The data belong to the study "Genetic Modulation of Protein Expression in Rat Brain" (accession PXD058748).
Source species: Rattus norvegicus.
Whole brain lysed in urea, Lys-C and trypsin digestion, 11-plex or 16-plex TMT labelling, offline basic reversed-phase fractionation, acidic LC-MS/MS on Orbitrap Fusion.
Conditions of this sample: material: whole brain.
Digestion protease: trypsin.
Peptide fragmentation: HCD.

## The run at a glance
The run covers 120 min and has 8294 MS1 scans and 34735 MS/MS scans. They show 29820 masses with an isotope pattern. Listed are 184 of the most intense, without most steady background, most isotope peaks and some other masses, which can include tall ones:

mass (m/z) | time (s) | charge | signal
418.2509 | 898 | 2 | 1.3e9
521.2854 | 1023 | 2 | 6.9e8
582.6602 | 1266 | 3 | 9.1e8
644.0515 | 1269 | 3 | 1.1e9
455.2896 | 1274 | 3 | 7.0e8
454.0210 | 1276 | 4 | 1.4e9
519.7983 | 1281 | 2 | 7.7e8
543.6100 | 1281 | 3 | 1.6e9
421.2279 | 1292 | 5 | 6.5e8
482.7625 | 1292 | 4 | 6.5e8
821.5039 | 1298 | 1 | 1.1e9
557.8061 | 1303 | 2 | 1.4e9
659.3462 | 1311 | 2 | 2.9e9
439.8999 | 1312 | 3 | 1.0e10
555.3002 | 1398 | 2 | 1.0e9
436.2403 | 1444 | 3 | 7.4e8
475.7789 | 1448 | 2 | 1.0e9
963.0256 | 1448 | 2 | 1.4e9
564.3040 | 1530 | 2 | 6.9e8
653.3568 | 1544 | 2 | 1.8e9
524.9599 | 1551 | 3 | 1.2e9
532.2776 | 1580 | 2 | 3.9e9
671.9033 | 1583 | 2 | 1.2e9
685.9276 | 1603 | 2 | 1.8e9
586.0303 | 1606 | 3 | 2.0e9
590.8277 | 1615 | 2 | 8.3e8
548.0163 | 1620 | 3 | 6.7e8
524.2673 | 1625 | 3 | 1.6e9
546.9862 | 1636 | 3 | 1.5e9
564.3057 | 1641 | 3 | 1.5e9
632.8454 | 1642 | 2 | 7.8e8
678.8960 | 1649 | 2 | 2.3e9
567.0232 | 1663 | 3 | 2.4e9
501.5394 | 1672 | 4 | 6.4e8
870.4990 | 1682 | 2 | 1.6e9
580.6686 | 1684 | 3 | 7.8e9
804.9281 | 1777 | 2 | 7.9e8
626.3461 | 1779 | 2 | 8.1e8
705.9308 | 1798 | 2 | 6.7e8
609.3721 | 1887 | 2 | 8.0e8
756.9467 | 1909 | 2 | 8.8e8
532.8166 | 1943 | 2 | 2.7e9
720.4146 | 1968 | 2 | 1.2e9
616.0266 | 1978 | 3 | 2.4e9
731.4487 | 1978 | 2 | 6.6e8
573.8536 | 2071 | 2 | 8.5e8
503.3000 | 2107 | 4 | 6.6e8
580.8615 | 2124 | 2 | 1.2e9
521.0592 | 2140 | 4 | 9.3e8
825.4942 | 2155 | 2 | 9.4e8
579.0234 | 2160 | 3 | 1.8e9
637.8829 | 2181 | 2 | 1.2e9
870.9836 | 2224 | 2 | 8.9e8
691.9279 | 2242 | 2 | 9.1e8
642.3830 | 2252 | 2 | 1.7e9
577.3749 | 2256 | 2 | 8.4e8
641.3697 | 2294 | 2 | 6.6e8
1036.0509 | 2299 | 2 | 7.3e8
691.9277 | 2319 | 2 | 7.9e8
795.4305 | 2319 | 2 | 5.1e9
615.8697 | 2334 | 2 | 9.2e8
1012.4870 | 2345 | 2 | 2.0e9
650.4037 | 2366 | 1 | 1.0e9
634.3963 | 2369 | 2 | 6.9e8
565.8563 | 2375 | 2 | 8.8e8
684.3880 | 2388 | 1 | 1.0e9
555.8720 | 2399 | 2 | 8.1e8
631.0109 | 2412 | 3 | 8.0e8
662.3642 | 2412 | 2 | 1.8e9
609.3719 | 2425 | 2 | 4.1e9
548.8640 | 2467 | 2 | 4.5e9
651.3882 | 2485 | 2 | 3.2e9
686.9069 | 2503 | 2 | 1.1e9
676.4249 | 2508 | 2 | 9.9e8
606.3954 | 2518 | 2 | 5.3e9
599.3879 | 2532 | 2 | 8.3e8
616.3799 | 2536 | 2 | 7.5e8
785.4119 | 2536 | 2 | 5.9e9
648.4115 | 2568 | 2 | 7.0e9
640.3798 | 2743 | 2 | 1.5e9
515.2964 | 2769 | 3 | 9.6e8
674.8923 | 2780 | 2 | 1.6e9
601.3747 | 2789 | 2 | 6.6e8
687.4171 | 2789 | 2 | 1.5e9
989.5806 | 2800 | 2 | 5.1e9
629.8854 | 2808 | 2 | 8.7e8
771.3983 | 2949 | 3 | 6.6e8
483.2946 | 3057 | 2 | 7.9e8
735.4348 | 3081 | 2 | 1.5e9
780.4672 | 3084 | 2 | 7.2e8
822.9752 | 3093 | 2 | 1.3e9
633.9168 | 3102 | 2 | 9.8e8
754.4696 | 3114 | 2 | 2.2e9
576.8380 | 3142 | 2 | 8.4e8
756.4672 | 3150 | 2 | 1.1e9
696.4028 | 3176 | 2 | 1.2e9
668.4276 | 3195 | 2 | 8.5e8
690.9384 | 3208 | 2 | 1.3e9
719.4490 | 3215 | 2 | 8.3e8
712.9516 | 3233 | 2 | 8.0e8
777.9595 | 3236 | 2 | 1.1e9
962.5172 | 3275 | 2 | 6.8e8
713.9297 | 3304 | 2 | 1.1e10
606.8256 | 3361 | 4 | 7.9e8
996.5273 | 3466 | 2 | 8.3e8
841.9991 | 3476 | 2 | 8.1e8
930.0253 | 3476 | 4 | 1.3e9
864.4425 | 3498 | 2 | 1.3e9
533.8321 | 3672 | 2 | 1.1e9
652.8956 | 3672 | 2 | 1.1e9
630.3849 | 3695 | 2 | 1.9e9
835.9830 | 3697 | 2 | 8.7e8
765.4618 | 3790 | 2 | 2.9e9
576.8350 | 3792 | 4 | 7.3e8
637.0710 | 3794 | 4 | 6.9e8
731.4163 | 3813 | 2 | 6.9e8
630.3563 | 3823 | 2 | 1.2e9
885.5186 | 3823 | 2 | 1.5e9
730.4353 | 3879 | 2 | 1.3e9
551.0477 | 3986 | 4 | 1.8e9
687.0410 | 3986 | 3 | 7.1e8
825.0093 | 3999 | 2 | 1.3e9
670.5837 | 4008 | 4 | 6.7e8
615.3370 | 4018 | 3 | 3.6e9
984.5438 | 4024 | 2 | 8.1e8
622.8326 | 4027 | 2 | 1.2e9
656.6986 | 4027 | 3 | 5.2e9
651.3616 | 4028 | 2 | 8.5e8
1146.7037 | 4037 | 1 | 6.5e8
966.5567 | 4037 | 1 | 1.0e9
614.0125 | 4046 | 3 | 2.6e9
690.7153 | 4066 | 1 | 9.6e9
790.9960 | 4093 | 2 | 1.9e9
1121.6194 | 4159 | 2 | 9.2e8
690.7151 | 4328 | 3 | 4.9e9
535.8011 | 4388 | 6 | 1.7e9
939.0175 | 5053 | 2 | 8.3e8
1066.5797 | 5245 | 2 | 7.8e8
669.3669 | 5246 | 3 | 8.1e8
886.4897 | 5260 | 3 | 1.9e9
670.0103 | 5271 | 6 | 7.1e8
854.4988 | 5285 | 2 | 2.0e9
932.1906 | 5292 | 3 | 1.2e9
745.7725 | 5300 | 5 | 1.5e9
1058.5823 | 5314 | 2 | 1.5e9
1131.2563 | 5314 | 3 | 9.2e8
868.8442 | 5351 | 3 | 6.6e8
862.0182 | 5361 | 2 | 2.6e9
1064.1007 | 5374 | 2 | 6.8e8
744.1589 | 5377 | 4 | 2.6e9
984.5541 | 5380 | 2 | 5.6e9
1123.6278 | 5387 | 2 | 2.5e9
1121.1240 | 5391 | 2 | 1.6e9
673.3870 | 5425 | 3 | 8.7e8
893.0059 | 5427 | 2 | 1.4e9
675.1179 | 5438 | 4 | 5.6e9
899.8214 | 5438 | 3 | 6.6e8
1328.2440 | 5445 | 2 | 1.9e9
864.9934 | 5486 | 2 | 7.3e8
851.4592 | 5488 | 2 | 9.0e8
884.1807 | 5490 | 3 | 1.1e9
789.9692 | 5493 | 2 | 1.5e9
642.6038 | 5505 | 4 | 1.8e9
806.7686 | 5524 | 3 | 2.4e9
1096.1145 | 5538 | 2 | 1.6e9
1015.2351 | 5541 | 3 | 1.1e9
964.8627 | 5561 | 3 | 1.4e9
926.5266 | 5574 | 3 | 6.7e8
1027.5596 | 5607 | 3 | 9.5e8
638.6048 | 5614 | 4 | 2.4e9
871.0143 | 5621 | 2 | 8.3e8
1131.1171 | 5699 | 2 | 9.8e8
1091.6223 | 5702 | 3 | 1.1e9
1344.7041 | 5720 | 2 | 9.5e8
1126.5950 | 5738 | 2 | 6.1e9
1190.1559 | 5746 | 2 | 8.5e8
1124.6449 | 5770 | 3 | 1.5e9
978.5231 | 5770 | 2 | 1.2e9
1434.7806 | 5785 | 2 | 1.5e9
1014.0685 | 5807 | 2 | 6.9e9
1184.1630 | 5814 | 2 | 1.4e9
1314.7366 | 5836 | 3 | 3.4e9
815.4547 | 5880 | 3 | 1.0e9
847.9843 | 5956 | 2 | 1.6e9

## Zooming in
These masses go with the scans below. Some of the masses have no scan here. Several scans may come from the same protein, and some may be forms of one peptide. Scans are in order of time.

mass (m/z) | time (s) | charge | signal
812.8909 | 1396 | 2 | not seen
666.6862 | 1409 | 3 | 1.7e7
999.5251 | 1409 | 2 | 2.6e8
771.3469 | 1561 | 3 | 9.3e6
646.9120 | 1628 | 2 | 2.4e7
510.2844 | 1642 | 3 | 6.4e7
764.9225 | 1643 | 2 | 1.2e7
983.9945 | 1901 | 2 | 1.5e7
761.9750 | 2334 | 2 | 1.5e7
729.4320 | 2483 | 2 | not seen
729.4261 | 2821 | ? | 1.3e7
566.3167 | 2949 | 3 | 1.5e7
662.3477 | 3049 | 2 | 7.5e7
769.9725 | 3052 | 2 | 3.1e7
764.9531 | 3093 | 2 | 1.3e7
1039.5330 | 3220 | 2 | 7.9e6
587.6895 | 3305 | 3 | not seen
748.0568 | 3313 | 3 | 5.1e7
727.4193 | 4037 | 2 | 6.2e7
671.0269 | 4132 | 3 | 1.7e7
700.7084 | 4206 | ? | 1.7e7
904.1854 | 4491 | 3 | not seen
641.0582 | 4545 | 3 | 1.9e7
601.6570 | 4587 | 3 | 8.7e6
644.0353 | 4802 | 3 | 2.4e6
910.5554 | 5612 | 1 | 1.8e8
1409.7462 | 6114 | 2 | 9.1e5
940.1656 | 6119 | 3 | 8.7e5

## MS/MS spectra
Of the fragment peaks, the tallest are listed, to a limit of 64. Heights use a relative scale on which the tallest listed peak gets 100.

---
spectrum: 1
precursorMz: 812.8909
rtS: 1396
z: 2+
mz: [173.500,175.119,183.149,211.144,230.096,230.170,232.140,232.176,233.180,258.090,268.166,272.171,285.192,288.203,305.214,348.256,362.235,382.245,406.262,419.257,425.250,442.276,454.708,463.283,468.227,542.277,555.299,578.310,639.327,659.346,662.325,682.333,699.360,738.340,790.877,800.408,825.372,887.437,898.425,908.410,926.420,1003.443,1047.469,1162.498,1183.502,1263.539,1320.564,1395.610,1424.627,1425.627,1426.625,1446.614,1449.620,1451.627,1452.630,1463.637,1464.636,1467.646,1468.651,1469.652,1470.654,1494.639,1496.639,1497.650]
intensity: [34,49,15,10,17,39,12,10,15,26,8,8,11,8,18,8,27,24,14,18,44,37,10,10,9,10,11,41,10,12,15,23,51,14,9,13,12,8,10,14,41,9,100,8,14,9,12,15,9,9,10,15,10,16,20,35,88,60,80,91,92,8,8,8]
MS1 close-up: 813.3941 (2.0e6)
What each peak is:
175.119 y1 +R
232.140 y2 +G
442.276 y4 +PL
699.360 y6 +PC[+57.0215]
800.408 y7 +T
887.437 y8 +S
1047.469 y9 +C[+57.0215]
1162.498 y10 +D
1263.539 y11 +T
362.235 b1 +[+304.2071]-G
463.283 b2 +T
578.310 b3 +D
738.340 b4 +C[+57.0215]
825.372 b5 +S
926.420 b6 +T
1183.502 b8 +PC[+57.0215]
425.250 y4-NH3
682.333 y6-NH3
908.410 b6-H2O
898.425 a6
268.166 int PLG
468.227 int PC[+57.0215]PL
305.214 intact tag
Interpretation: [+304.2071]-GTDC[+57.0215]STPC[+57.0215]PLGR
P(correct): 0.99

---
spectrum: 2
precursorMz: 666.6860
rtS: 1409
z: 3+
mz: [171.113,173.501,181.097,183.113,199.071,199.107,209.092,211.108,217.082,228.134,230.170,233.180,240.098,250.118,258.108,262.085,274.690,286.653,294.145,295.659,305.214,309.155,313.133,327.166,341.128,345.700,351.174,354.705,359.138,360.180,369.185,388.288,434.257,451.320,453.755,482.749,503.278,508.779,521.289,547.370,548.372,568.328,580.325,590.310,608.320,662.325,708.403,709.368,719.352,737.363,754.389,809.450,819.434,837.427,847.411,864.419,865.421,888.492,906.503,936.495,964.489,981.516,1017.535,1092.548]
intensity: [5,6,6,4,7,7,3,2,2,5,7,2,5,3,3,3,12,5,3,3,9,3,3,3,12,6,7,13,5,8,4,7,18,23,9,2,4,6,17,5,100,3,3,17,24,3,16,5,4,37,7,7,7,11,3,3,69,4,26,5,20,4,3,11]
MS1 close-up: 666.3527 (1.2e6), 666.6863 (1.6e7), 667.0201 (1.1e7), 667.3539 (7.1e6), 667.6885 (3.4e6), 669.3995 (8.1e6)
What each peak is:
451.320 y1 +K[+304.2071]
548.372 y2 +P
274.690 y2 2+
708.403 y3 +C[+57.0215]
354.705 y3 2+
809.450 y4 +T
906.503 y5 +P
453.755 y5 2+
434.257 b1 +[+304.2071]-E
521.289 b2 +S
608.320 b3 +S
737.363 b4 +E
865.421 b5 +Q
964.489 b6 +V
1092.548 b7 +Q
888.492 y5-H2O
1017.535 y6-NH3
508.779 y6-H2O 2+
503.278 b2-H2O
590.310 b3-H2O
719.352 b4-H2O
847.411 b5-H2O
580.325 a3
709.368 a4
837.427 a5
936.495 a6
171.113 int PT-CO
181.097 int PT-H2O
199.071 int SE-H2O
199.107 int PT
217.082 int SE
228.134 int QV
240.098 int EQ-H2O
258.108 int EQ
262.085 int TC[+57.0215]
309.155 int QPT-H2O
327.166 int QPT
341.128 int PTC[+57.0215]-H2O
359.138 int PTC[+57.0215]
305.214 intact tag
Interpretation: [+304.2071]-ESSEQVQPTC[+57.0215]PK[+304.2071]
P(correct): 0.99

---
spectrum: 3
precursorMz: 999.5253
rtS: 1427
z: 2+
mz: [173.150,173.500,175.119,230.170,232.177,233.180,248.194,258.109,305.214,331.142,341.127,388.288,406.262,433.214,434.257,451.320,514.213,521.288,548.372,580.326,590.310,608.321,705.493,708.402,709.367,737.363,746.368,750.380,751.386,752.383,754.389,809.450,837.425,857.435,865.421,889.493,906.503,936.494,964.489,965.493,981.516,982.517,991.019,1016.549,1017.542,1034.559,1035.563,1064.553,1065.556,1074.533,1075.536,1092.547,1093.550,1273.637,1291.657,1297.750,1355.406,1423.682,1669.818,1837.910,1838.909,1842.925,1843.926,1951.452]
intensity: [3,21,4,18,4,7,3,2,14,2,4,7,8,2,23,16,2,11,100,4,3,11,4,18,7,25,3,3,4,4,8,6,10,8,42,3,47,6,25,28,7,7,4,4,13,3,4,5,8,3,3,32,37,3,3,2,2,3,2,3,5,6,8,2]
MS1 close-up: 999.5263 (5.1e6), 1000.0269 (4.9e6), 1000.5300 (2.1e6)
Same neutral mass as scan 2, at another charge and at about the same time. Recurring here: scan 2's b5, b6, b7, y1, y2, y3, y4 and y5.
What each peak is:
451.320 y1 +K[+304.2071]
548.372 y2 +P
708.402 y3 +C[+57.0215]
809.450 y4 +T
906.503 y5 +P
1034.559 y6 +Q
434.257 b1 +[+304.2071]-E
521.288 b2 +S
608.321 b3 +S
737.363 b4 +E
865.421 b5 +Q
964.489 b6 +V
1092.547 b7 +Q
1016.549 y6-H2O
1017.542 y6-NH3
590.310 b3-H2O
1074.533 b7-H2O
406.262 a1
580.326 a3
709.367 a4
837.425 a5
936.494 a6
1064.553 a7
991.019 p-NH3 2+
258.109 int EQ
305.214 intact tag
965.493 b6 isotope
1035.563 y6 isotope
1075.536 b7-H2O isotope
1093.550 b7 isotope
Interpretation: [+304.2071]-ESSEQVQPTC[+57.0215]PK[+304.2071]
P(correct): 0.99

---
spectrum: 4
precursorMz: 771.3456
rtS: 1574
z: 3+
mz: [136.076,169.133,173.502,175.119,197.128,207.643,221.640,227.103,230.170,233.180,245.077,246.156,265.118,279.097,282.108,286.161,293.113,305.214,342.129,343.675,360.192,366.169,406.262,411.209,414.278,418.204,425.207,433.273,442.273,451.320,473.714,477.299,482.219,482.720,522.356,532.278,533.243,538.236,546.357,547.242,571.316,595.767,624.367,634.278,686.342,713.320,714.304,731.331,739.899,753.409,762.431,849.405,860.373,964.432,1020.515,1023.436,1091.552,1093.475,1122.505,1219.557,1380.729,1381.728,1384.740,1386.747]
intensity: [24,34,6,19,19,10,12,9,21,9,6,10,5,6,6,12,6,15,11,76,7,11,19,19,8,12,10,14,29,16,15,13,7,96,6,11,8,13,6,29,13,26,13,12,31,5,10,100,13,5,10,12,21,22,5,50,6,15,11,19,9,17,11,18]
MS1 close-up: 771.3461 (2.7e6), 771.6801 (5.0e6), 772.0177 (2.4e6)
What each peak is:
175.119 y1 +R
418.204 y3 +NE
547.242 y4 +E
634.278 y5 +S
731.331 y6 +P
366.169 y6 2+
860.373 y7 +E
1023.436 y8 +Y
1122.505 y9 +V
1219.557 y10 +P
442.273 b1 +[+304.2071]-H
221.640 b1 2+
571.316 b2 +E
286.161 b2 2+
686.342 b3 +D
343.675 b3 2+
849.405 b4 +Y
425.207 b4 2+
964.432 b5 +D
482.720 b5 2+
1093.475 b6 +E
595.767 b7 2+ +P
265.118 y4-H2O 2+
713.320 y6-H2O
714.304 y6-NH3
473.714 b5-H2O 2+
538.236 b6-H2O 2+
414.278 a1
169.133 int PV-CO
197.128 int PV
227.103 int EP
245.077 int ED
279.097 int DY
293.113 int YE
342.129 int DEP
360.192 int PVY
136.076 imm. Y
305.214 intact tag
Interpretation: [+304.2071]-HEDYDEPVYEPSENER
P(correct): 0.99

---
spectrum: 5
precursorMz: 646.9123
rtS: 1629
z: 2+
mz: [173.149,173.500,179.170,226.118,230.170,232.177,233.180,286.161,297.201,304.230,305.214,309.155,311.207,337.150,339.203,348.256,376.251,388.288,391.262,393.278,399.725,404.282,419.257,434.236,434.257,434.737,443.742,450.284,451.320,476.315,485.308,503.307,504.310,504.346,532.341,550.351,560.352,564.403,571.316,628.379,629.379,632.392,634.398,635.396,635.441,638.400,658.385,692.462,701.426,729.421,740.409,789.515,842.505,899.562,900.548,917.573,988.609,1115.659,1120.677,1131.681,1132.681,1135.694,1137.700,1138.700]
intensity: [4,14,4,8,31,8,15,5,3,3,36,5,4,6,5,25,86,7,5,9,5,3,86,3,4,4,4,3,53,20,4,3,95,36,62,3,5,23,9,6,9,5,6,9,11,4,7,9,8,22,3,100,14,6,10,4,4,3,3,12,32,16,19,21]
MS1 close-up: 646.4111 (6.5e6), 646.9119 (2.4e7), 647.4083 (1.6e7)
What each peak is:
451.320 y1 +K[+304.2071]
564.403 y2 +L
635.441 y3 +A
692.462 y4 +G
789.515 y5 +P
917.573 y6 +Q
376.251 b1 +[+304.2071]-A
504.310 b2 +Q
658.385 b4 +PG
729.421 b5 +A
842.505 b6 +L
900.548 y6-NH3
348.256 a1
476.315 a2
701.426 a5
638.400 p-NH3 2+
226.118 int QP
339.203 int PGAL
305.214 intact tag
Interpretation: [+304.2071]-AQPGALK[+304.2071]
P(correct): 0.99

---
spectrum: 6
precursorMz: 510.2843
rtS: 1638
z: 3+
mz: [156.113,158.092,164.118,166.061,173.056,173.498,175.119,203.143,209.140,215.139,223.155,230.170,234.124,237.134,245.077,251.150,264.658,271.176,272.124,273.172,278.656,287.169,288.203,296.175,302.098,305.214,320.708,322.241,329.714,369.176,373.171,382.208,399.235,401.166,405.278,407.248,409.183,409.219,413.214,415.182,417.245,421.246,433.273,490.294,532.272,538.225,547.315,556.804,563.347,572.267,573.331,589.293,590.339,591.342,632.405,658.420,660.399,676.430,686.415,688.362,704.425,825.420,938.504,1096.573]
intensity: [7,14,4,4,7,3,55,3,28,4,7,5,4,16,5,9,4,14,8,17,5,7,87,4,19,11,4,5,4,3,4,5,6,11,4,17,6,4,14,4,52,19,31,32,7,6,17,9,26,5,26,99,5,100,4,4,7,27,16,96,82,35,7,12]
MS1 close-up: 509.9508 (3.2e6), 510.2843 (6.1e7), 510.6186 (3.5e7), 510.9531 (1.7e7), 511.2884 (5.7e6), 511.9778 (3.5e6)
What each peak is:
175.119 y1 +R
288.203 y2 +I
417.245 y3 +E
532.272 y4 +D
589.293 y5 +G
688.362 y6 +V
825.420 y7 +H
413.214 y7 2+
938.504 y8 +L
1096.573 y10 +GT
433.273 b1 +[+304.2071]-Q
490.294 b2 +G
591.342 b3 +T
704.425 b4 +L
421.246 b5 2+ +H
556.804 b8 2+ +VGD
158.092 y1-NH3
271.176 y2-NH3
399.235 y3-H2O
572.267 y5-NH3
573.331 b3-H2O
686.415 b4-H2O
405.278 a1
563.347 a3
676.430 a4
173.056 int GD
209.140 int HV-CO
215.139 int TL
223.155 int LH-CO
237.134 int HV
245.077 int DE
251.150 int LH
272.124 int VGD
302.098 int GDE
401.166 int VGDE
409.183 int HVGD
409.219 int GTLH
415.182 int GDEI
305.214 intact tag
Interpretation: [+304.2071]-QGTLHVGDEIR
P(correct): 0.99

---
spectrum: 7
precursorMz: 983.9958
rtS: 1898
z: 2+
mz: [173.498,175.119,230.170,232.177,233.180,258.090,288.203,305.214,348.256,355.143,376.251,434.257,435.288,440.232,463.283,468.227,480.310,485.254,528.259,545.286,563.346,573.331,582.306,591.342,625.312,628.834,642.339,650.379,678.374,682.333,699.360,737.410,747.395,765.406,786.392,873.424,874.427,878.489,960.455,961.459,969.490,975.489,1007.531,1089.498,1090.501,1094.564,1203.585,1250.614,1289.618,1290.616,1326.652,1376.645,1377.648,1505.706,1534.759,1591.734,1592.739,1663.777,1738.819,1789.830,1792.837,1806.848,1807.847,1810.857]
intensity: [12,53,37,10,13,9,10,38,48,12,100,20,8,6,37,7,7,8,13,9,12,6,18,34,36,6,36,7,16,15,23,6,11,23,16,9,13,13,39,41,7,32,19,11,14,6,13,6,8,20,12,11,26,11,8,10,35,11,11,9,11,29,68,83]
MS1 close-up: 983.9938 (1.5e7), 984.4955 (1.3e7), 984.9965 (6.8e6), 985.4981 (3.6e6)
What each peak is:
175.119 y1 +R
288.203 y2 +I
545.286 y4 +PC[+57.0215]
642.339 y5 +P
699.360 y6 +G
786.392 y7 +S
873.424 y8 +S
960.455 y9 +S
1089.498 y10 +E
1289.618 y12 +SL
1376.645 y13 +S
1591.734 y15 +SQ
376.251 b1 +[+304.2071]-A
463.283 b2 +S
591.342 b3 +Q
678.374 b4 +S
765.406 b5 +S
878.489 b6 +L
1007.531 b7 +E
1094.564 b8 +S
528.259 y4-NH3
625.312 y5-NH3
682.333 y6-NH3
573.331 b3-H2O
747.395 b5-H2O
1250.614 b10-H2O
348.256 a1
435.288 a2
563.346 a3
650.379 a4
737.410 a5
975.489 p-NH3 2+
258.090 int PC[+57.0215]
355.143 int PPC[+57.0215]
468.227 int PPC[+57.0215]I
305.214 intact tag
961.459 y9 isotope
1090.501 y10 isotope
Interpretation: [+304.2071]-ASQSSLESSSGPPC[+57.0215]IR
P(correct): 0.99

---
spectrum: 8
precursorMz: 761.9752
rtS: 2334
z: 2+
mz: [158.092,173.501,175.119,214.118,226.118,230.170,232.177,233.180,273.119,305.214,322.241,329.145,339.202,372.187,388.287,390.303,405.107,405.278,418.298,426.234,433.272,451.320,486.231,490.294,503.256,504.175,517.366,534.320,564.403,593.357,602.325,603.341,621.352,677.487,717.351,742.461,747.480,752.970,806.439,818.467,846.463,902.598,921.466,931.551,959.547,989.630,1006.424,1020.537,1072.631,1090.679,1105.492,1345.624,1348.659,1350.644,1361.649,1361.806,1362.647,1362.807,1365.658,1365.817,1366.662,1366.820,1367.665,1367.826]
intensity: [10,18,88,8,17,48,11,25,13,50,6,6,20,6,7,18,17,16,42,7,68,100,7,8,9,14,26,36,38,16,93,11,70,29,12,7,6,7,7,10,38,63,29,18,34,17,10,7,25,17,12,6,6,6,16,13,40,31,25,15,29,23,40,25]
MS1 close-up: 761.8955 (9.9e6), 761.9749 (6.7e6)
What each peak is:
451.320 y1 +K[+304.2071]
564.403 y2 +I
677.487 y3 +L
902.598 y5 +PQ
989.630 y6 +S
1090.679 y7 +T
433.272 b1 +[+304.2071]-Q
534.320 b2 +T
621.352 b3 +S
846.463 b5 +PQ
959.547 b6 +L
1072.631 b7 +I
603.341 b3-H2O
405.278 a1
593.357 a3
818.467 a5
931.551 a6
752.970 p-H2O 2+
339.202 int PQL
426.234 int SPQL
305.214 intact tag
Interpretation: [+304.2071]-QTSPQLIK[+304.2071]
P(correct): 0.99
Likely interfering peptide: [+304.2071]-LVC[+57.0215]EDVNVDR/2 at m/z 761.90, with y1 175.119, y4 503.256, b2 517.366, y5 602.325, y6 717.351, b4 806.439, b5 921.466, y8 1006.424, b6 1020.537, y9 1105.492

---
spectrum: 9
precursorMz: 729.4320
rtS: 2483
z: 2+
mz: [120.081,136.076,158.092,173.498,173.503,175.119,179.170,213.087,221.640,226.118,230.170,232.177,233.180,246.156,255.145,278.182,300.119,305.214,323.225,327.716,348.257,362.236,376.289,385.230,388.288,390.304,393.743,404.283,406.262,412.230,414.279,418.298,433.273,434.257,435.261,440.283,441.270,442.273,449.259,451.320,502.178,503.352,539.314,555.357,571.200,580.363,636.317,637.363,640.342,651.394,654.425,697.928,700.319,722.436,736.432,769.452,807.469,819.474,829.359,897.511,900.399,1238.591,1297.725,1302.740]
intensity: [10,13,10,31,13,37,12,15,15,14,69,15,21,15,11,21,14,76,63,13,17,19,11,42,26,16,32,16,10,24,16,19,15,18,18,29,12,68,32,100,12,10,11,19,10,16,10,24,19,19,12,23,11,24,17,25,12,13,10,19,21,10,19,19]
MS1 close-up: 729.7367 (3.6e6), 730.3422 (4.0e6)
What each peak is:
451.320 y1 +K[+304.2071]
580.363 y2 +E
651.394 y3 +A
722.436 y4 +A
362.236 b1 +[+304.2071]-G
637.363 b3 +FQ
736.432 b4 +V
807.469 b5 +A
120.081 imm. F
305.214 intact tag
Interpretation: [+304.2071]-GFQVAAEK[+304.2071]
P(correct): 0.99

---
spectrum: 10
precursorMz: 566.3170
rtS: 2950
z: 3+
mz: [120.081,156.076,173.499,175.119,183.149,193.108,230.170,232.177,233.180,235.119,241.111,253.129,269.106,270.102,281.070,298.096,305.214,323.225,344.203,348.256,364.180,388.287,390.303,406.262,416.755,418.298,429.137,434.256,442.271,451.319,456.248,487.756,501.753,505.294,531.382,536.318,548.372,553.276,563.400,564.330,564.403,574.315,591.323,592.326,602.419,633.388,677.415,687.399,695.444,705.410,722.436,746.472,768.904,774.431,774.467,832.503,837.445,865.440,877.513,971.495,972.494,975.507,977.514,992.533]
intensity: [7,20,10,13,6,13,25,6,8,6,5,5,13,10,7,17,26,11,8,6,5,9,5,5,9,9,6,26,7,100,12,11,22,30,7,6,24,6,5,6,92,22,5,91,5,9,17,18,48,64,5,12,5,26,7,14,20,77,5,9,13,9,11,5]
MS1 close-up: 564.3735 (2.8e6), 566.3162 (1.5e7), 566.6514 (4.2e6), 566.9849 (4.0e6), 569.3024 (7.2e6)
What each peak is:
451.319 y1 +K[+304.2071]
564.403 y2 +L
695.444 y3 +M
832.503 y4 +H
416.755 y4 2+
992.533 y5 +C[+57.0215]
434.256 b1 +[+304.2071]-E
505.294 b2 +A
592.326 b3 +S
705.410 b4 +I
865.440 b5 +C[+57.0215]
501.753 b6 2+ +H
975.507 y5-NH3
574.315 b3-H2O
687.399 b4-H2O
406.262 a1
564.330 a3
677.415 a4
837.445 a5
241.111 int HM-CO
269.106 int HM
270.102 int C[+57.0215]H-CO
298.096 int C[+57.0215]H
429.137 int C[+57.0215]HM
305.214 intact tag
Interpretation: [+304.2071]-EASIC[+57.0215]HMLK[+304.2071]
P(correct): 0.99

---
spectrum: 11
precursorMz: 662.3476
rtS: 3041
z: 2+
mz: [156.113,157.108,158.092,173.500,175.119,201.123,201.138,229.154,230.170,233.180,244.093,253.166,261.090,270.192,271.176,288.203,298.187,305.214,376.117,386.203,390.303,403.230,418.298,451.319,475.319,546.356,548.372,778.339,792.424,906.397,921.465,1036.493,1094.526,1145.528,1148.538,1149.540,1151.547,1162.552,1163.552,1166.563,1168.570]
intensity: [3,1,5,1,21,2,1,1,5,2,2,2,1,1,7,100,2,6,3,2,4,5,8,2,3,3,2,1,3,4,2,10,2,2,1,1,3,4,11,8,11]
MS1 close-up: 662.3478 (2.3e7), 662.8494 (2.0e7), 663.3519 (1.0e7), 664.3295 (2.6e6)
What each peak is:
175.119 y1 +R
288.203 y2 +L
403.230 y3 +D
778.339 y6 +DME
906.397 y8 +GA
418.298 b1 +[+304.2071]-L
475.319 b2 +G
546.356 b3 +A
792.424 b5 +DM
921.465 b6 +E
1036.493 b7 +D
157.108 y1-H2O
158.092 y1-NH3
270.192 y2-H2O
271.176 y2-NH3
386.203 y3-NH3
390.303 a1
244.093 int GAD
261.090 int ME
376.117 int DME
305.214 intact tag
Interpretation: [+304.2071]-LGADMEDLR
P(correct): 0.99

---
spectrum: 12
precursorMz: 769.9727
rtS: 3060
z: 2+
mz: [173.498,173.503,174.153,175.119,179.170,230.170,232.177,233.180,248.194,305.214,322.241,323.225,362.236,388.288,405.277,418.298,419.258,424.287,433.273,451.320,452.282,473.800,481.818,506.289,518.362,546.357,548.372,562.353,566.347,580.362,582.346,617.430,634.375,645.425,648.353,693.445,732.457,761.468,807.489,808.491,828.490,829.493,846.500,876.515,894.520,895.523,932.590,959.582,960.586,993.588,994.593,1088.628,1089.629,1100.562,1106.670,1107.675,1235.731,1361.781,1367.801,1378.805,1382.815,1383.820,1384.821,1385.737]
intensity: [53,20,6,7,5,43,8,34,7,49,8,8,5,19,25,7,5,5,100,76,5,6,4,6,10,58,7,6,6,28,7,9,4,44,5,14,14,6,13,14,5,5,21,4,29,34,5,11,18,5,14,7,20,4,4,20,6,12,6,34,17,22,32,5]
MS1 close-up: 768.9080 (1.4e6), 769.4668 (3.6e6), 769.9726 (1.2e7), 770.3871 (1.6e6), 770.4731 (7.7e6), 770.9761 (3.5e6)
What each peak is:
451.320 y1 +K[+304.2071]
580.362 y2 +E
693.445 y3 +L
807.489 y4 +N
894.520 y5 +S
993.588 y6 +V
1106.670 y7 +I
433.273 b1 +[+304.2071]-Q
546.357 b2 +I
645.425 b3 +V
732.457 b4 +S
846.500 b5 +N
959.582 b6 +L
1088.628 b7 +E
562.353 y2-H2O
876.515 y5-H2O
828.490 b5-H2O
405.277 a1
518.362 a2
617.430 a3
305.214 intact tag
829.493 b5-H2O isotope
Interpretation: [+304.2071]-QIVSNLEK[+304.2071]
P(correct): 0.50
Next best: [+304.2071]-QLVSNLEK[+304.2071], probability 0.50

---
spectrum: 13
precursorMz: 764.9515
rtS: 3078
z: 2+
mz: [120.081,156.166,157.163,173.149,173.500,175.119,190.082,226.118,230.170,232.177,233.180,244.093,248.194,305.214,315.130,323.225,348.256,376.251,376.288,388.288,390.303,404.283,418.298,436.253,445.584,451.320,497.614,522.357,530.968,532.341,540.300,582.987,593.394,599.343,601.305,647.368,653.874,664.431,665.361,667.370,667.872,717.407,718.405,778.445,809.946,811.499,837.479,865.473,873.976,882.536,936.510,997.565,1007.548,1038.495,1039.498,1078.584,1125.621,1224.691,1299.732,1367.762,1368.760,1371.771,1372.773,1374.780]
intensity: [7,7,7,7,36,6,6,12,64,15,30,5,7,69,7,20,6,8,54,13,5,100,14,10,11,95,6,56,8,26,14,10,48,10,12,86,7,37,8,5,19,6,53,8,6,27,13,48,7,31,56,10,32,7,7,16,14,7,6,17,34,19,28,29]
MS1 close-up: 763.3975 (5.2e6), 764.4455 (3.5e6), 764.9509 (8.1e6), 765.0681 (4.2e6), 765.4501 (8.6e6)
What each peak is:
451.320 y1 +K[+304.2071]
522.357 y2 +A
593.394 y3 +A
664.431 y4 +A
811.499 y5 +F
882.536 y6 +A
997.565 y7 +D
1125.621 y8 +Q
404.283 b1 +[+304.2071]-V
532.341 b2 +Q
647.368 b3 +D
718.405 b4 +A
865.473 b5 +F
936.510 b6 +A
1007.548 b7 +A
1078.584 b8 +A
376.288 a1
837.479 a5
244.093 int QD
315.130 int QDA
120.081 imm. F
305.214 intact tag
Interpretation: [+304.2071]-VQDAFAAAK[+304.2071]
P(correct): 0.99
Likely interfering peptide: [+304.2071]-SC[+57.0215]LLPQLHPQPDSGPQGR/3 at m/z 764.40, with y1 175.119, y6 601.305, b3 665.361, b4 778.445, y10 1038.495

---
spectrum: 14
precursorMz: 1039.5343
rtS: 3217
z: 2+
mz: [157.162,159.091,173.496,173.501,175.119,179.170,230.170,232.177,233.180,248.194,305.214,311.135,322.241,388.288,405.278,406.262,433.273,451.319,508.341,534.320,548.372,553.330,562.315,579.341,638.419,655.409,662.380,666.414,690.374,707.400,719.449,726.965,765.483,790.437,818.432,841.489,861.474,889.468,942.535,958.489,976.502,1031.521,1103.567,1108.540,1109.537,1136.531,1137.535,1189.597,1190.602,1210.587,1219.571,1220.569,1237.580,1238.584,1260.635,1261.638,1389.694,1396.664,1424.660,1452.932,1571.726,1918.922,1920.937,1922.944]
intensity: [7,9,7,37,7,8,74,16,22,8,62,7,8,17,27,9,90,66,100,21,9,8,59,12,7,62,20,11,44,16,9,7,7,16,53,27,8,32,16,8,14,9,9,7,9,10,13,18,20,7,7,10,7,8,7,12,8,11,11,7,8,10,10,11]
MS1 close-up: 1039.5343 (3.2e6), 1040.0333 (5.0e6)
What each peak is:
451.319 y1 +K[+304.2071]
508.341 y2 +G
655.409 y3 +F
841.489 y4 +W
942.535 y5 +T
1189.597 y7 +SC[+57.0215]
1260.635 y8 +A
433.273 b1 +[+304.2071]-Q
562.315 b2 +E
690.374 b3 +Q
818.432 b4 +Q
889.468 b5 +A
976.502 b6 +S
1136.531 b7 +C[+57.0215]
1237.580 b8 +T
958.489 b6-H2O
1219.571 b8-H2O
405.278 a1
534.320 a2
662.380 a3
790.437 a4
861.474 a5
1108.540 a7
159.091 imm. W
305.214 intact tag
1109.537 a7 isotope
1137.535 b7 isotope
1190.602 y7 isotope
1220.569 b8-H2O isotope
1238.584 b8 isotope
Interpretation: [+304.2071]-QEQQASC[+57.0215]TWFGK[+304.2071]
P(correct): 0.99

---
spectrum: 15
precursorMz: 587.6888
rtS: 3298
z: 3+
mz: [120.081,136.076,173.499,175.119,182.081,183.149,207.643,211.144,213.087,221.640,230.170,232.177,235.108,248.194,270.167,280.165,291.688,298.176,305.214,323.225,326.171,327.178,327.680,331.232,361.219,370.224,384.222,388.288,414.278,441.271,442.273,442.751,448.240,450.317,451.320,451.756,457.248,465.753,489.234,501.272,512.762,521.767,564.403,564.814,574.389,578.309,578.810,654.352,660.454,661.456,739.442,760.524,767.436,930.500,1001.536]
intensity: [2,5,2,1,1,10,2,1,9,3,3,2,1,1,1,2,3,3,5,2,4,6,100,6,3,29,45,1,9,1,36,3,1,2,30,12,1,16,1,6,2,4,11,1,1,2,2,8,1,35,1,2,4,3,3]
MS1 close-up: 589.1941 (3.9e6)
What each peak is:
451.320 y1 +K[+304.2071]
564.403 y2 +I
661.456 y3 +P
331.232 y3 2+
760.524 y4 +V
442.273 b1 +[+304.2071]-H
221.640 b1 2+
270.167 b2 2+ +P
654.352 b3 +D
327.680 b3 2+
767.436 b4 +I
384.222 b4 2+
930.500 b5 +Y
465.753 b5 2+
1001.536 b6 +A
501.272 b6 2+
414.278 a1
739.442 a4
183.149 int PI-CO
211.144 int PI
213.087 int PD
235.108 int YA
326.171 int PDI
489.234 int PDIY
136.076 imm. Y
305.214 intact tag
Interpretation: [+304.2071]-HPDIYAVPIK[+304.2071]
P(correct): 0.99

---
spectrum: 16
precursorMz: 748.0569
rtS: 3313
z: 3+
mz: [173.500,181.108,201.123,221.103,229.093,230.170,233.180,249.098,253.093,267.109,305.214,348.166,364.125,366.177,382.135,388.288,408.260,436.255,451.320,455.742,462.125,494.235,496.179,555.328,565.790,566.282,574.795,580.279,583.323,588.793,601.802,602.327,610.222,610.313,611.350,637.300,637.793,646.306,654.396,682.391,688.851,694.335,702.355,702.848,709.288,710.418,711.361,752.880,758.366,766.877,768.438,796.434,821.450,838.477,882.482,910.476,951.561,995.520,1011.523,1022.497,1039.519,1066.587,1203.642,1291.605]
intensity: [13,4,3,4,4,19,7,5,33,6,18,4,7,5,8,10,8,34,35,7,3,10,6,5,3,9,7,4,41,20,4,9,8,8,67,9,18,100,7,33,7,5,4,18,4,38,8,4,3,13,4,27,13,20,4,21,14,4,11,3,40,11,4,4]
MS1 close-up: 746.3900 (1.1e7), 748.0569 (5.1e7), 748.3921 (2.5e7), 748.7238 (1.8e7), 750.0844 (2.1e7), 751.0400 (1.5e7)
What each peak is:
451.320 y1 +K[+304.2071]
611.350 y2 +C[+57.0215]
710.418 y3 +V
838.477 y4 +Q
951.561 y5 +L
1066.587 y6 +D
1203.642 y7 +H
602.327 y7 2+
436.255 b1 +[+304.2071]-M
583.323 b2 +F
682.391 b3 +V
796.434 b4 +N
910.476 b5 +N
1039.519 b6 +E
588.793 b7 2+ +H
1291.605 b8 +D
646.306 b8 2+
702.848 b9 2+ +L
766.877 b10 2+ +Q
821.450 y4-NH3
1022.497 b6-NH3
580.279 b7-NH3 2+
637.300 b8-H2O 2+
637.793 b8-NH3 2+
694.335 b9-NH3 2+
758.366 b10-NH3 2+
408.260 a1
555.328 a2
654.396 a3
768.438 a4
882.482 a5
1011.523 a6
229.093 int NN
249.098 int EH-H2O
253.093 int HD
267.109 int EH
364.125 int EHD-H2O
366.177 int HDL
382.135 int EHD
494.235 int HDLQ
496.179 int NEHD
305.214 intact tag
Interpretation: [+304.2071]-MFVNNEHDLQVC[+57.0215]K[+304.2071]
P(correct): 0.99

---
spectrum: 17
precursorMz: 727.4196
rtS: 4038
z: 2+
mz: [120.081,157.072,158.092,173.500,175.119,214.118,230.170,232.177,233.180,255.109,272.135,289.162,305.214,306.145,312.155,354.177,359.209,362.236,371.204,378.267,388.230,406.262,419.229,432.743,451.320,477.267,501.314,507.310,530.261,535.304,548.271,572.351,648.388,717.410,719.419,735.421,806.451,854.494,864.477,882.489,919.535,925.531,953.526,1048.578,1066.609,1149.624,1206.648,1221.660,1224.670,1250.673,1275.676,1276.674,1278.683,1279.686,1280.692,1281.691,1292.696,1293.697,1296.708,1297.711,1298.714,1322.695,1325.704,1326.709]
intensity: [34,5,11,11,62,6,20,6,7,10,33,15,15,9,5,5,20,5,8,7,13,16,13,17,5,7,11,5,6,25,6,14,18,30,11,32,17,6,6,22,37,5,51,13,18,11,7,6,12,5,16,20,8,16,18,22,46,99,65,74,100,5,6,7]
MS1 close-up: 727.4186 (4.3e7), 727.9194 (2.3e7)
What each peak is:
175.119 y1 +R
289.162 y2 +N
388.230 y3 +V
501.314 y4 +L
572.351 y5 +A
719.419 y6 +F
806.451 y7 +S
919.535 y8 +L
1048.578 y9 +E
406.262 b1 +[+304.2071]-T
535.304 b2 +E
648.388 b3 +L
735.421 b4 +S
882.489 b5 +F
953.526 b6 +A
1066.609 b7 +L
158.092 y1-NH3
272.135 y2-NH3
371.204 y3-NH3
717.410 b4-H2O
864.477 b5-H2O
378.267 a1
507.310 a2
854.494 a5
925.531 a6
214.118 int VN
306.145 int SFA
419.229 int LSFA
120.081 imm. F
305.214 intact tag
Interpretation: [+304.2071]-TELSFALVNR
P(correct): 0.99

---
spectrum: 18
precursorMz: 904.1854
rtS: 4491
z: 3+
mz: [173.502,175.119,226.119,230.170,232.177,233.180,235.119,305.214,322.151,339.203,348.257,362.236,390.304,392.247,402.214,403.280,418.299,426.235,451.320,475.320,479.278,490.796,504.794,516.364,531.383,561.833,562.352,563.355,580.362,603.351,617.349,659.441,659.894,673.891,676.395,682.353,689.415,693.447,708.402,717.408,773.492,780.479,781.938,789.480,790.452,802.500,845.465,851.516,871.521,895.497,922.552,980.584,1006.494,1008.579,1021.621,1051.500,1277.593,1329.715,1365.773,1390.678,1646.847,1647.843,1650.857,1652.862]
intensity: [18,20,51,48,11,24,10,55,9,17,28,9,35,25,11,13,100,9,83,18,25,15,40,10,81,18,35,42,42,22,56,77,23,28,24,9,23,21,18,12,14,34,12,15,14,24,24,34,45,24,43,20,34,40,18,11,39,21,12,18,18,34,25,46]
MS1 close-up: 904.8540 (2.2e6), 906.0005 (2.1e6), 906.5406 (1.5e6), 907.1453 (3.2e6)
What each peak is:
451.320 y1 +K[+304.2071]
580.362 y2 +E
693.447 y3 +L
780.479 y4 +S
851.516 y5 +A
922.552 y6 +A
1021.621 y7 +V
418.299 b1 +[+304.2071]-L
531.383 b2 +I
659.441 b3 +Q
871.521 b5 +PD
1008.579 b6 +H
504.794 b6 2+
617.349 b8 2+ +PQ
673.891 b9 2+ +I
717.408 b10 2+ +S
845.465 b12 2+ +QQ
562.352 y2-H2O
708.402 b10-H2O 2+
390.304 a1
980.584 a6
226.119 int QP
235.119 int HP
339.203 int IQP
426.235 int PQIS
682.353 int PQISQQ
305.214 intact tag
Interpretation: [+304.2071]-LIQPDHPQISQQVAASLEK[+304.2071]
P(correct): 0.99

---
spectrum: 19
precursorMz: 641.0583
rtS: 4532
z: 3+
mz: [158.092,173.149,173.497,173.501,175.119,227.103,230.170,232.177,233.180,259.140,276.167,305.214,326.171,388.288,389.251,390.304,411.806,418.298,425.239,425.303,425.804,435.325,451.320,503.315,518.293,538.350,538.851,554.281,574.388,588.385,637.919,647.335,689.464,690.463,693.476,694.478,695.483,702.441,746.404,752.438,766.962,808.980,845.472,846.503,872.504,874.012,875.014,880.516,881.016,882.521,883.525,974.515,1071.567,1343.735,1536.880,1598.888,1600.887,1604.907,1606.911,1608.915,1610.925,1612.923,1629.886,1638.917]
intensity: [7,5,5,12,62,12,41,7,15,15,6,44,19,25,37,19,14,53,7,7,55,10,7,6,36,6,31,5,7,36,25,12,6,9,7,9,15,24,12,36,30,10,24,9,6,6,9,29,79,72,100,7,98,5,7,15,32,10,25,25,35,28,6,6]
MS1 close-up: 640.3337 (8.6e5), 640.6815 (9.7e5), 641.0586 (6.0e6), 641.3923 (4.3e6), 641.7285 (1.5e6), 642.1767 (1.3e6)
What each peak is:
175.119 y1 +R
276.167 y2 +T
389.251 y3 +L
518.293 y4 +E
647.335 y5 +E
746.404 y6 +V
845.472 y7 +V
974.515 y8 +E
1071.567 y9 +P
752.438 y10 2+ +K[+304.2071]
418.298 b1 +[+304.2071]-L
425.804 b2 2+ +K[+304.2071]
538.851 b4 2+ +PE
588.385 b5 2+ +V
637.919 b6 2+ +V
702.441 b7 2+ +E
766.962 b8 2+ +E
158.092 y1-NH3
259.140 y2-NH3
390.304 a1
227.103 int PE
326.171 int PEV
425.239 int PEVV
554.281 int PEVVE
305.214 intact tag
Interpretation: [+304.2071]-LK[+304.2071]PEVVEELTR
P(correct): 0.99

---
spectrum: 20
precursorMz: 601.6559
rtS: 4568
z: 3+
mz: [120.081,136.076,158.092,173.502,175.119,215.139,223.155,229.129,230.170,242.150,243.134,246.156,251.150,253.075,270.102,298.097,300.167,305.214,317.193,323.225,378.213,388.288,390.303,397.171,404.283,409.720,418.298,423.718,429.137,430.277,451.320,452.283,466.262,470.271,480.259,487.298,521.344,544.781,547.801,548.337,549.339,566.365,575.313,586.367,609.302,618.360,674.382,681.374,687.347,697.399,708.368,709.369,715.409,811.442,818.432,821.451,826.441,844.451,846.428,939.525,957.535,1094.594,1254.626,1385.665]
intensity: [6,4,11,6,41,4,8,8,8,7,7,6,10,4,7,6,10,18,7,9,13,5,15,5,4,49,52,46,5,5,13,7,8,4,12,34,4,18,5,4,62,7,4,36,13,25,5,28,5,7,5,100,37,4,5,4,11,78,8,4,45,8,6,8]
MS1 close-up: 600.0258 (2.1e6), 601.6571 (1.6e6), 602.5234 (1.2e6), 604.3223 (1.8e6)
What each peak is:
175.119 y1 +R
246.156 y2 +A
317.193 y3 +A
430.277 y4 +L
487.298 y5 +G
586.367 y6 +V
715.409 y7 +E
844.451 y8 +E
957.535 y9 +L
1094.594 y10 +H
547.801 y10 2+
1254.626 y11 +C[+57.0215]
1385.665 y12 +M
418.298 b1 +[+304.2071]-I
549.339 b2 +M
709.369 b3 +C[+57.0215]
846.428 b4 +H
423.718 b4 2+
480.259 b5 2+ +L
544.781 b6 2+ +E
609.302 b7 2+ +E
687.347 b9 2+ +VG
158.092 y1-NH3
229.129 y2-NH3
300.167 y3-NH3
470.271 y5-NH3
697.399 y7-H2O
826.441 y8-H2O
939.525 y9-H2O
390.303 a1
521.344 a2
681.374 a3
818.432 a4
215.139 int LE-CO
223.155 int HL-CO
242.150 int GLA
243.134 int LE
251.150 int HL
270.102 int C[+57.0215]H-CO
298.097 int C[+57.0215]H
429.137 int MC[+57.0215]H
305.214 intact tag
Interpretation: [+304.2071]-IMC[+57.0215]HLEEVGLAAR
P(correct): 0.99

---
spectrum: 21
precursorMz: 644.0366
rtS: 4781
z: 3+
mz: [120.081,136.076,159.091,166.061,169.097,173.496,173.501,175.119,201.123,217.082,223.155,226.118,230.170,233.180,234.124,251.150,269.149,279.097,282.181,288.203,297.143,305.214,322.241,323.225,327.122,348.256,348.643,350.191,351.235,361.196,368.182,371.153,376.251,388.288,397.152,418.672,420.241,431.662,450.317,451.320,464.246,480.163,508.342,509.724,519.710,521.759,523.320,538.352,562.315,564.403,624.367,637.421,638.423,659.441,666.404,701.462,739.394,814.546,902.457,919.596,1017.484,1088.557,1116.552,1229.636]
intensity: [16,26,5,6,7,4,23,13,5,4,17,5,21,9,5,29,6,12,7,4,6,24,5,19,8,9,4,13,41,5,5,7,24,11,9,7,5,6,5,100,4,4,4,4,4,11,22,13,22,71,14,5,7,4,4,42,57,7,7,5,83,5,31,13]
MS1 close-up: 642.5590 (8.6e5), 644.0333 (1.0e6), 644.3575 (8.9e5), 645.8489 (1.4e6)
What each peak is:
451.320 y1 +K[+304.2071]
564.403 y2 +L
701.462 y3 +H
351.235 y3 2+
814.546 y4 +I
376.251 b1 +[+304.2071]-A
523.320 b2 +F
624.367 b3 +T
739.394 b4 +D
902.457 b5 +Y
1017.484 b6 +D
1116.552 b7 +V
1229.636 b8 +I
348.256 a1
1088.557 a7
217.082 int TD
223.155 int IH-CO
251.150 int IH
279.097 int DY
120.081 imm. F
136.076 imm. Y
305.214 intact tag
Interpretation: [+304.2071]-AFTDYDVIHLK[+304.2071]
P(correct): 0.99

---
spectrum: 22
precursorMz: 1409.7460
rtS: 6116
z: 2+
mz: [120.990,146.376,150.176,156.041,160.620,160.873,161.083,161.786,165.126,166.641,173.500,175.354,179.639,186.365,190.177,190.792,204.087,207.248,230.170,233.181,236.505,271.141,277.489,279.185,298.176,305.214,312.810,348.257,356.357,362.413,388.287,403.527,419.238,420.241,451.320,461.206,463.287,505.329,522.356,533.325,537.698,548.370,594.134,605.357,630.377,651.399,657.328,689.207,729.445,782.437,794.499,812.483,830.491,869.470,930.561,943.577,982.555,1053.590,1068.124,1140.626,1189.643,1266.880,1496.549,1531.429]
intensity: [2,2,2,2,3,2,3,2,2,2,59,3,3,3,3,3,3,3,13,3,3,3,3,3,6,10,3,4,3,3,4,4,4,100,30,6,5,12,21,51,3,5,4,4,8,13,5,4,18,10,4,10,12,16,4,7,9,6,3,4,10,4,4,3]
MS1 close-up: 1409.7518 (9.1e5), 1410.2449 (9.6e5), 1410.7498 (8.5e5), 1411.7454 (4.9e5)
What each peak is:
451.320 y1 +K[+304.2071]
522.356 y2 +A
651.399 y3 +E
782.437 y4 +M
869.470 y5 +S
982.555 y6 +L
1053.590 y7 +A
1140.626 y8 +S
420.241 b1 +[+304.2071]-D
533.325 b2 +I
630.377 b3 +P
729.445 b4 +V
830.491 b5 +T
943.577 b6 +I
1189.643 b8 +MD
812.483 b5-H2O
505.329 a2
298.176 int PVT
461.206 int TIMD
657.328 int PVTIMD
305.214 intact tag
Interpretation: [+304.2071]-DIPVTIMDVFDQSALSMEAK[+304.2071]
P(correct): 0.99

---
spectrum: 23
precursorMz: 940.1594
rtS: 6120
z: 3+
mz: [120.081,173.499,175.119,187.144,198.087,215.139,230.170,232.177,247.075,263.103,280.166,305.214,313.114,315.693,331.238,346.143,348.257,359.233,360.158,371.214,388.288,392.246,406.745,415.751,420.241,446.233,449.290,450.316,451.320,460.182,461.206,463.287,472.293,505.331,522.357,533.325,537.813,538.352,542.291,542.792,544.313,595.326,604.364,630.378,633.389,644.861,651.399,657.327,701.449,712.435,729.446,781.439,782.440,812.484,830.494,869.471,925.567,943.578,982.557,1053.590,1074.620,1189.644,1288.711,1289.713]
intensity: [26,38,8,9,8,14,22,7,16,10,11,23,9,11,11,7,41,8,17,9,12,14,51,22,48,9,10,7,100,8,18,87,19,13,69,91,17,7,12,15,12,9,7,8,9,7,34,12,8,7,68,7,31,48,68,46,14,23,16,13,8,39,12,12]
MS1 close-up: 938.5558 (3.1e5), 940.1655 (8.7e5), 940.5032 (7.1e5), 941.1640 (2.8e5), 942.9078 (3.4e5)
The same neutral mass as scan 22, in a different charge state and at about the same time. The peaks in common include scan 22's b8, y1, y2, y3, y4, y5, y6 and y7.
What each peak is:
451.320 y1 +K[+304.2071]
522.357 y2 +A
651.399 y3 +E
782.440 y4 +M
869.471 y5 +S
982.557 y6 +L
1053.590 y7 +A
420.241 b1 +[+304.2071]-D
533.325 b2 +I
630.378 b3 +P
729.446 b4 +V
830.494 b5 +T
943.578 b6 +I
1074.620 b7 +M
1189.644 b8 +D
1288.711 b9 +V
633.389 y3-H2O
812.484 b5-H2O
925.567 b6-H2O
392.246 a1
505.331 a2
701.449 a4
187.144 int TI-CO
215.139 int TI
247.075 int MD
263.103 int FD
346.143 int MDV
360.158 int IMD
461.206 int TIMD
657.327 int PVTIMD
120.081 imm. F
305.214 intact tag
1289.713 b9 isotope
Interpretation: [+304.2071]-DIPVTIMDVFDQSALSMEAK[+304.2071]
P(correct): 0.90

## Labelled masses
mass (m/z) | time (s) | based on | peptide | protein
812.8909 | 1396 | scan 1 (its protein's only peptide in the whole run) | [+304.2071]-GTDC[+57.0215]STPC[+57.0215]PLGR | Megf10 (rests on one peptide)
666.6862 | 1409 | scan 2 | [+304.2071]-ESSEQVQPTC[+57.0215]PK[+304.2071] | Tspan2
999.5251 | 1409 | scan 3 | [+304.2071]-ESSEQVQPTC[+57.0215]PK[+304.2071] | Tspan2
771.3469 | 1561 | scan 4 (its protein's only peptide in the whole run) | [+304.2071]-HEDYDEPVYEPSENER | Asph (rests on one peptide)
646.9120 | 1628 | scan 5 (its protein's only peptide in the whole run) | [+304.2071]-AQPGALK[+304.2071] | Acsf2 (rests on one peptide)
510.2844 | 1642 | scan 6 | [+304.2071]-QGTLHVGDEIR | Cask
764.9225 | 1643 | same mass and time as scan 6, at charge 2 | [+304.2071]-QGTLHVGDEIR | Cask
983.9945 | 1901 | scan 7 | [+304.2071]-ASQSSLESSSGPPC[+57.0215]IR | Rims1
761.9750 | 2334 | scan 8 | [+304.2071]-QTSPQLIK[+304.2071] | Herc4
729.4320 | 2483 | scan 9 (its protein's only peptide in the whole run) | [+304.2071]-GFQVAAEK[+304.2071] | Ireb2 (rests on one peptide)
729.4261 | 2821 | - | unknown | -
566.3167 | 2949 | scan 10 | [+304.2071]-EASIC[+57.0215]HMLK[+304.2071] | Cask
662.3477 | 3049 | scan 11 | [+304.2071]-LGADMEDLR | Apoe
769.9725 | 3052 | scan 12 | [+304.2071]-QIVSNLEK[+304.2071] (I or L uncertain) | Myh10 (or a close relative)
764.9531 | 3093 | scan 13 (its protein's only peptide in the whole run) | [+304.2071]-VQDAFAAAK[+304.2071] | Slc7a5 (rests on one peptide)
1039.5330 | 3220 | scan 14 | [+304.2071]-QEQQASC[+57.0215]TWFGK[+304.2071] | Cask
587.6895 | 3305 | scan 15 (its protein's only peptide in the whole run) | [+304.2071]-HPDIYAVPIK[+304.2071] | Tjp2 (rests on one peptide)
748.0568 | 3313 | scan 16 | [+304.2071]-MFVNNEHDLQVC[+57.0215]K[+304.2071] | Aak1
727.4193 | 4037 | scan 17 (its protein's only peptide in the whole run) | [+304.2071]-TELSFALVNR | Fhit (rests on one peptide)
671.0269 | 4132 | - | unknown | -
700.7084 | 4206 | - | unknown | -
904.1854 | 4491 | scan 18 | [+304.2071]-LIQPDHPQISQQVAASLEK[+304.2071] | Herc4
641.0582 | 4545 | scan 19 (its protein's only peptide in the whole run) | [+304.2071]-LK[+304.2071]PEVVEELTR | Ncs1 (rests on one peptide)
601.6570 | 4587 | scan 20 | [+304.2071]-IMC[+57.0215]HLEEVGLAAR | Hdac6
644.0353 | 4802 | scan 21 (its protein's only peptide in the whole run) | [+304.2071]-AFTDYDVIHLK[+304.2071] | Eogt (rests on one peptide)
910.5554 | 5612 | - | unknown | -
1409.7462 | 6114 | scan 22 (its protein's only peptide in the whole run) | [+304.2071]-DIPVTIMDVFDQSALSMEAK[+304.2071] | Spg21 (rests on one peptide)
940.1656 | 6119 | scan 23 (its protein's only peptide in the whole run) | [+304.2071]-DIPVTIMDVFDQSALSMEAK[+304.2071] | Spg21 (rests on one peptide)

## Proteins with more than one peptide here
- Scans 6, 10 and 14: 3 peptides of Peripheral plasma membrane protein CASK (Cask, Q62915). These scans cover residues 62-70, 527-537 and 680-691 of its 909 residues.
- Scans 8 and 18: 2 peptides of Probable E3 ubiquitin-protein ligase HERC4 (Herc4, Q5PQN1). These scans cover residues 178-185 and 470-488 of its 1057 residues.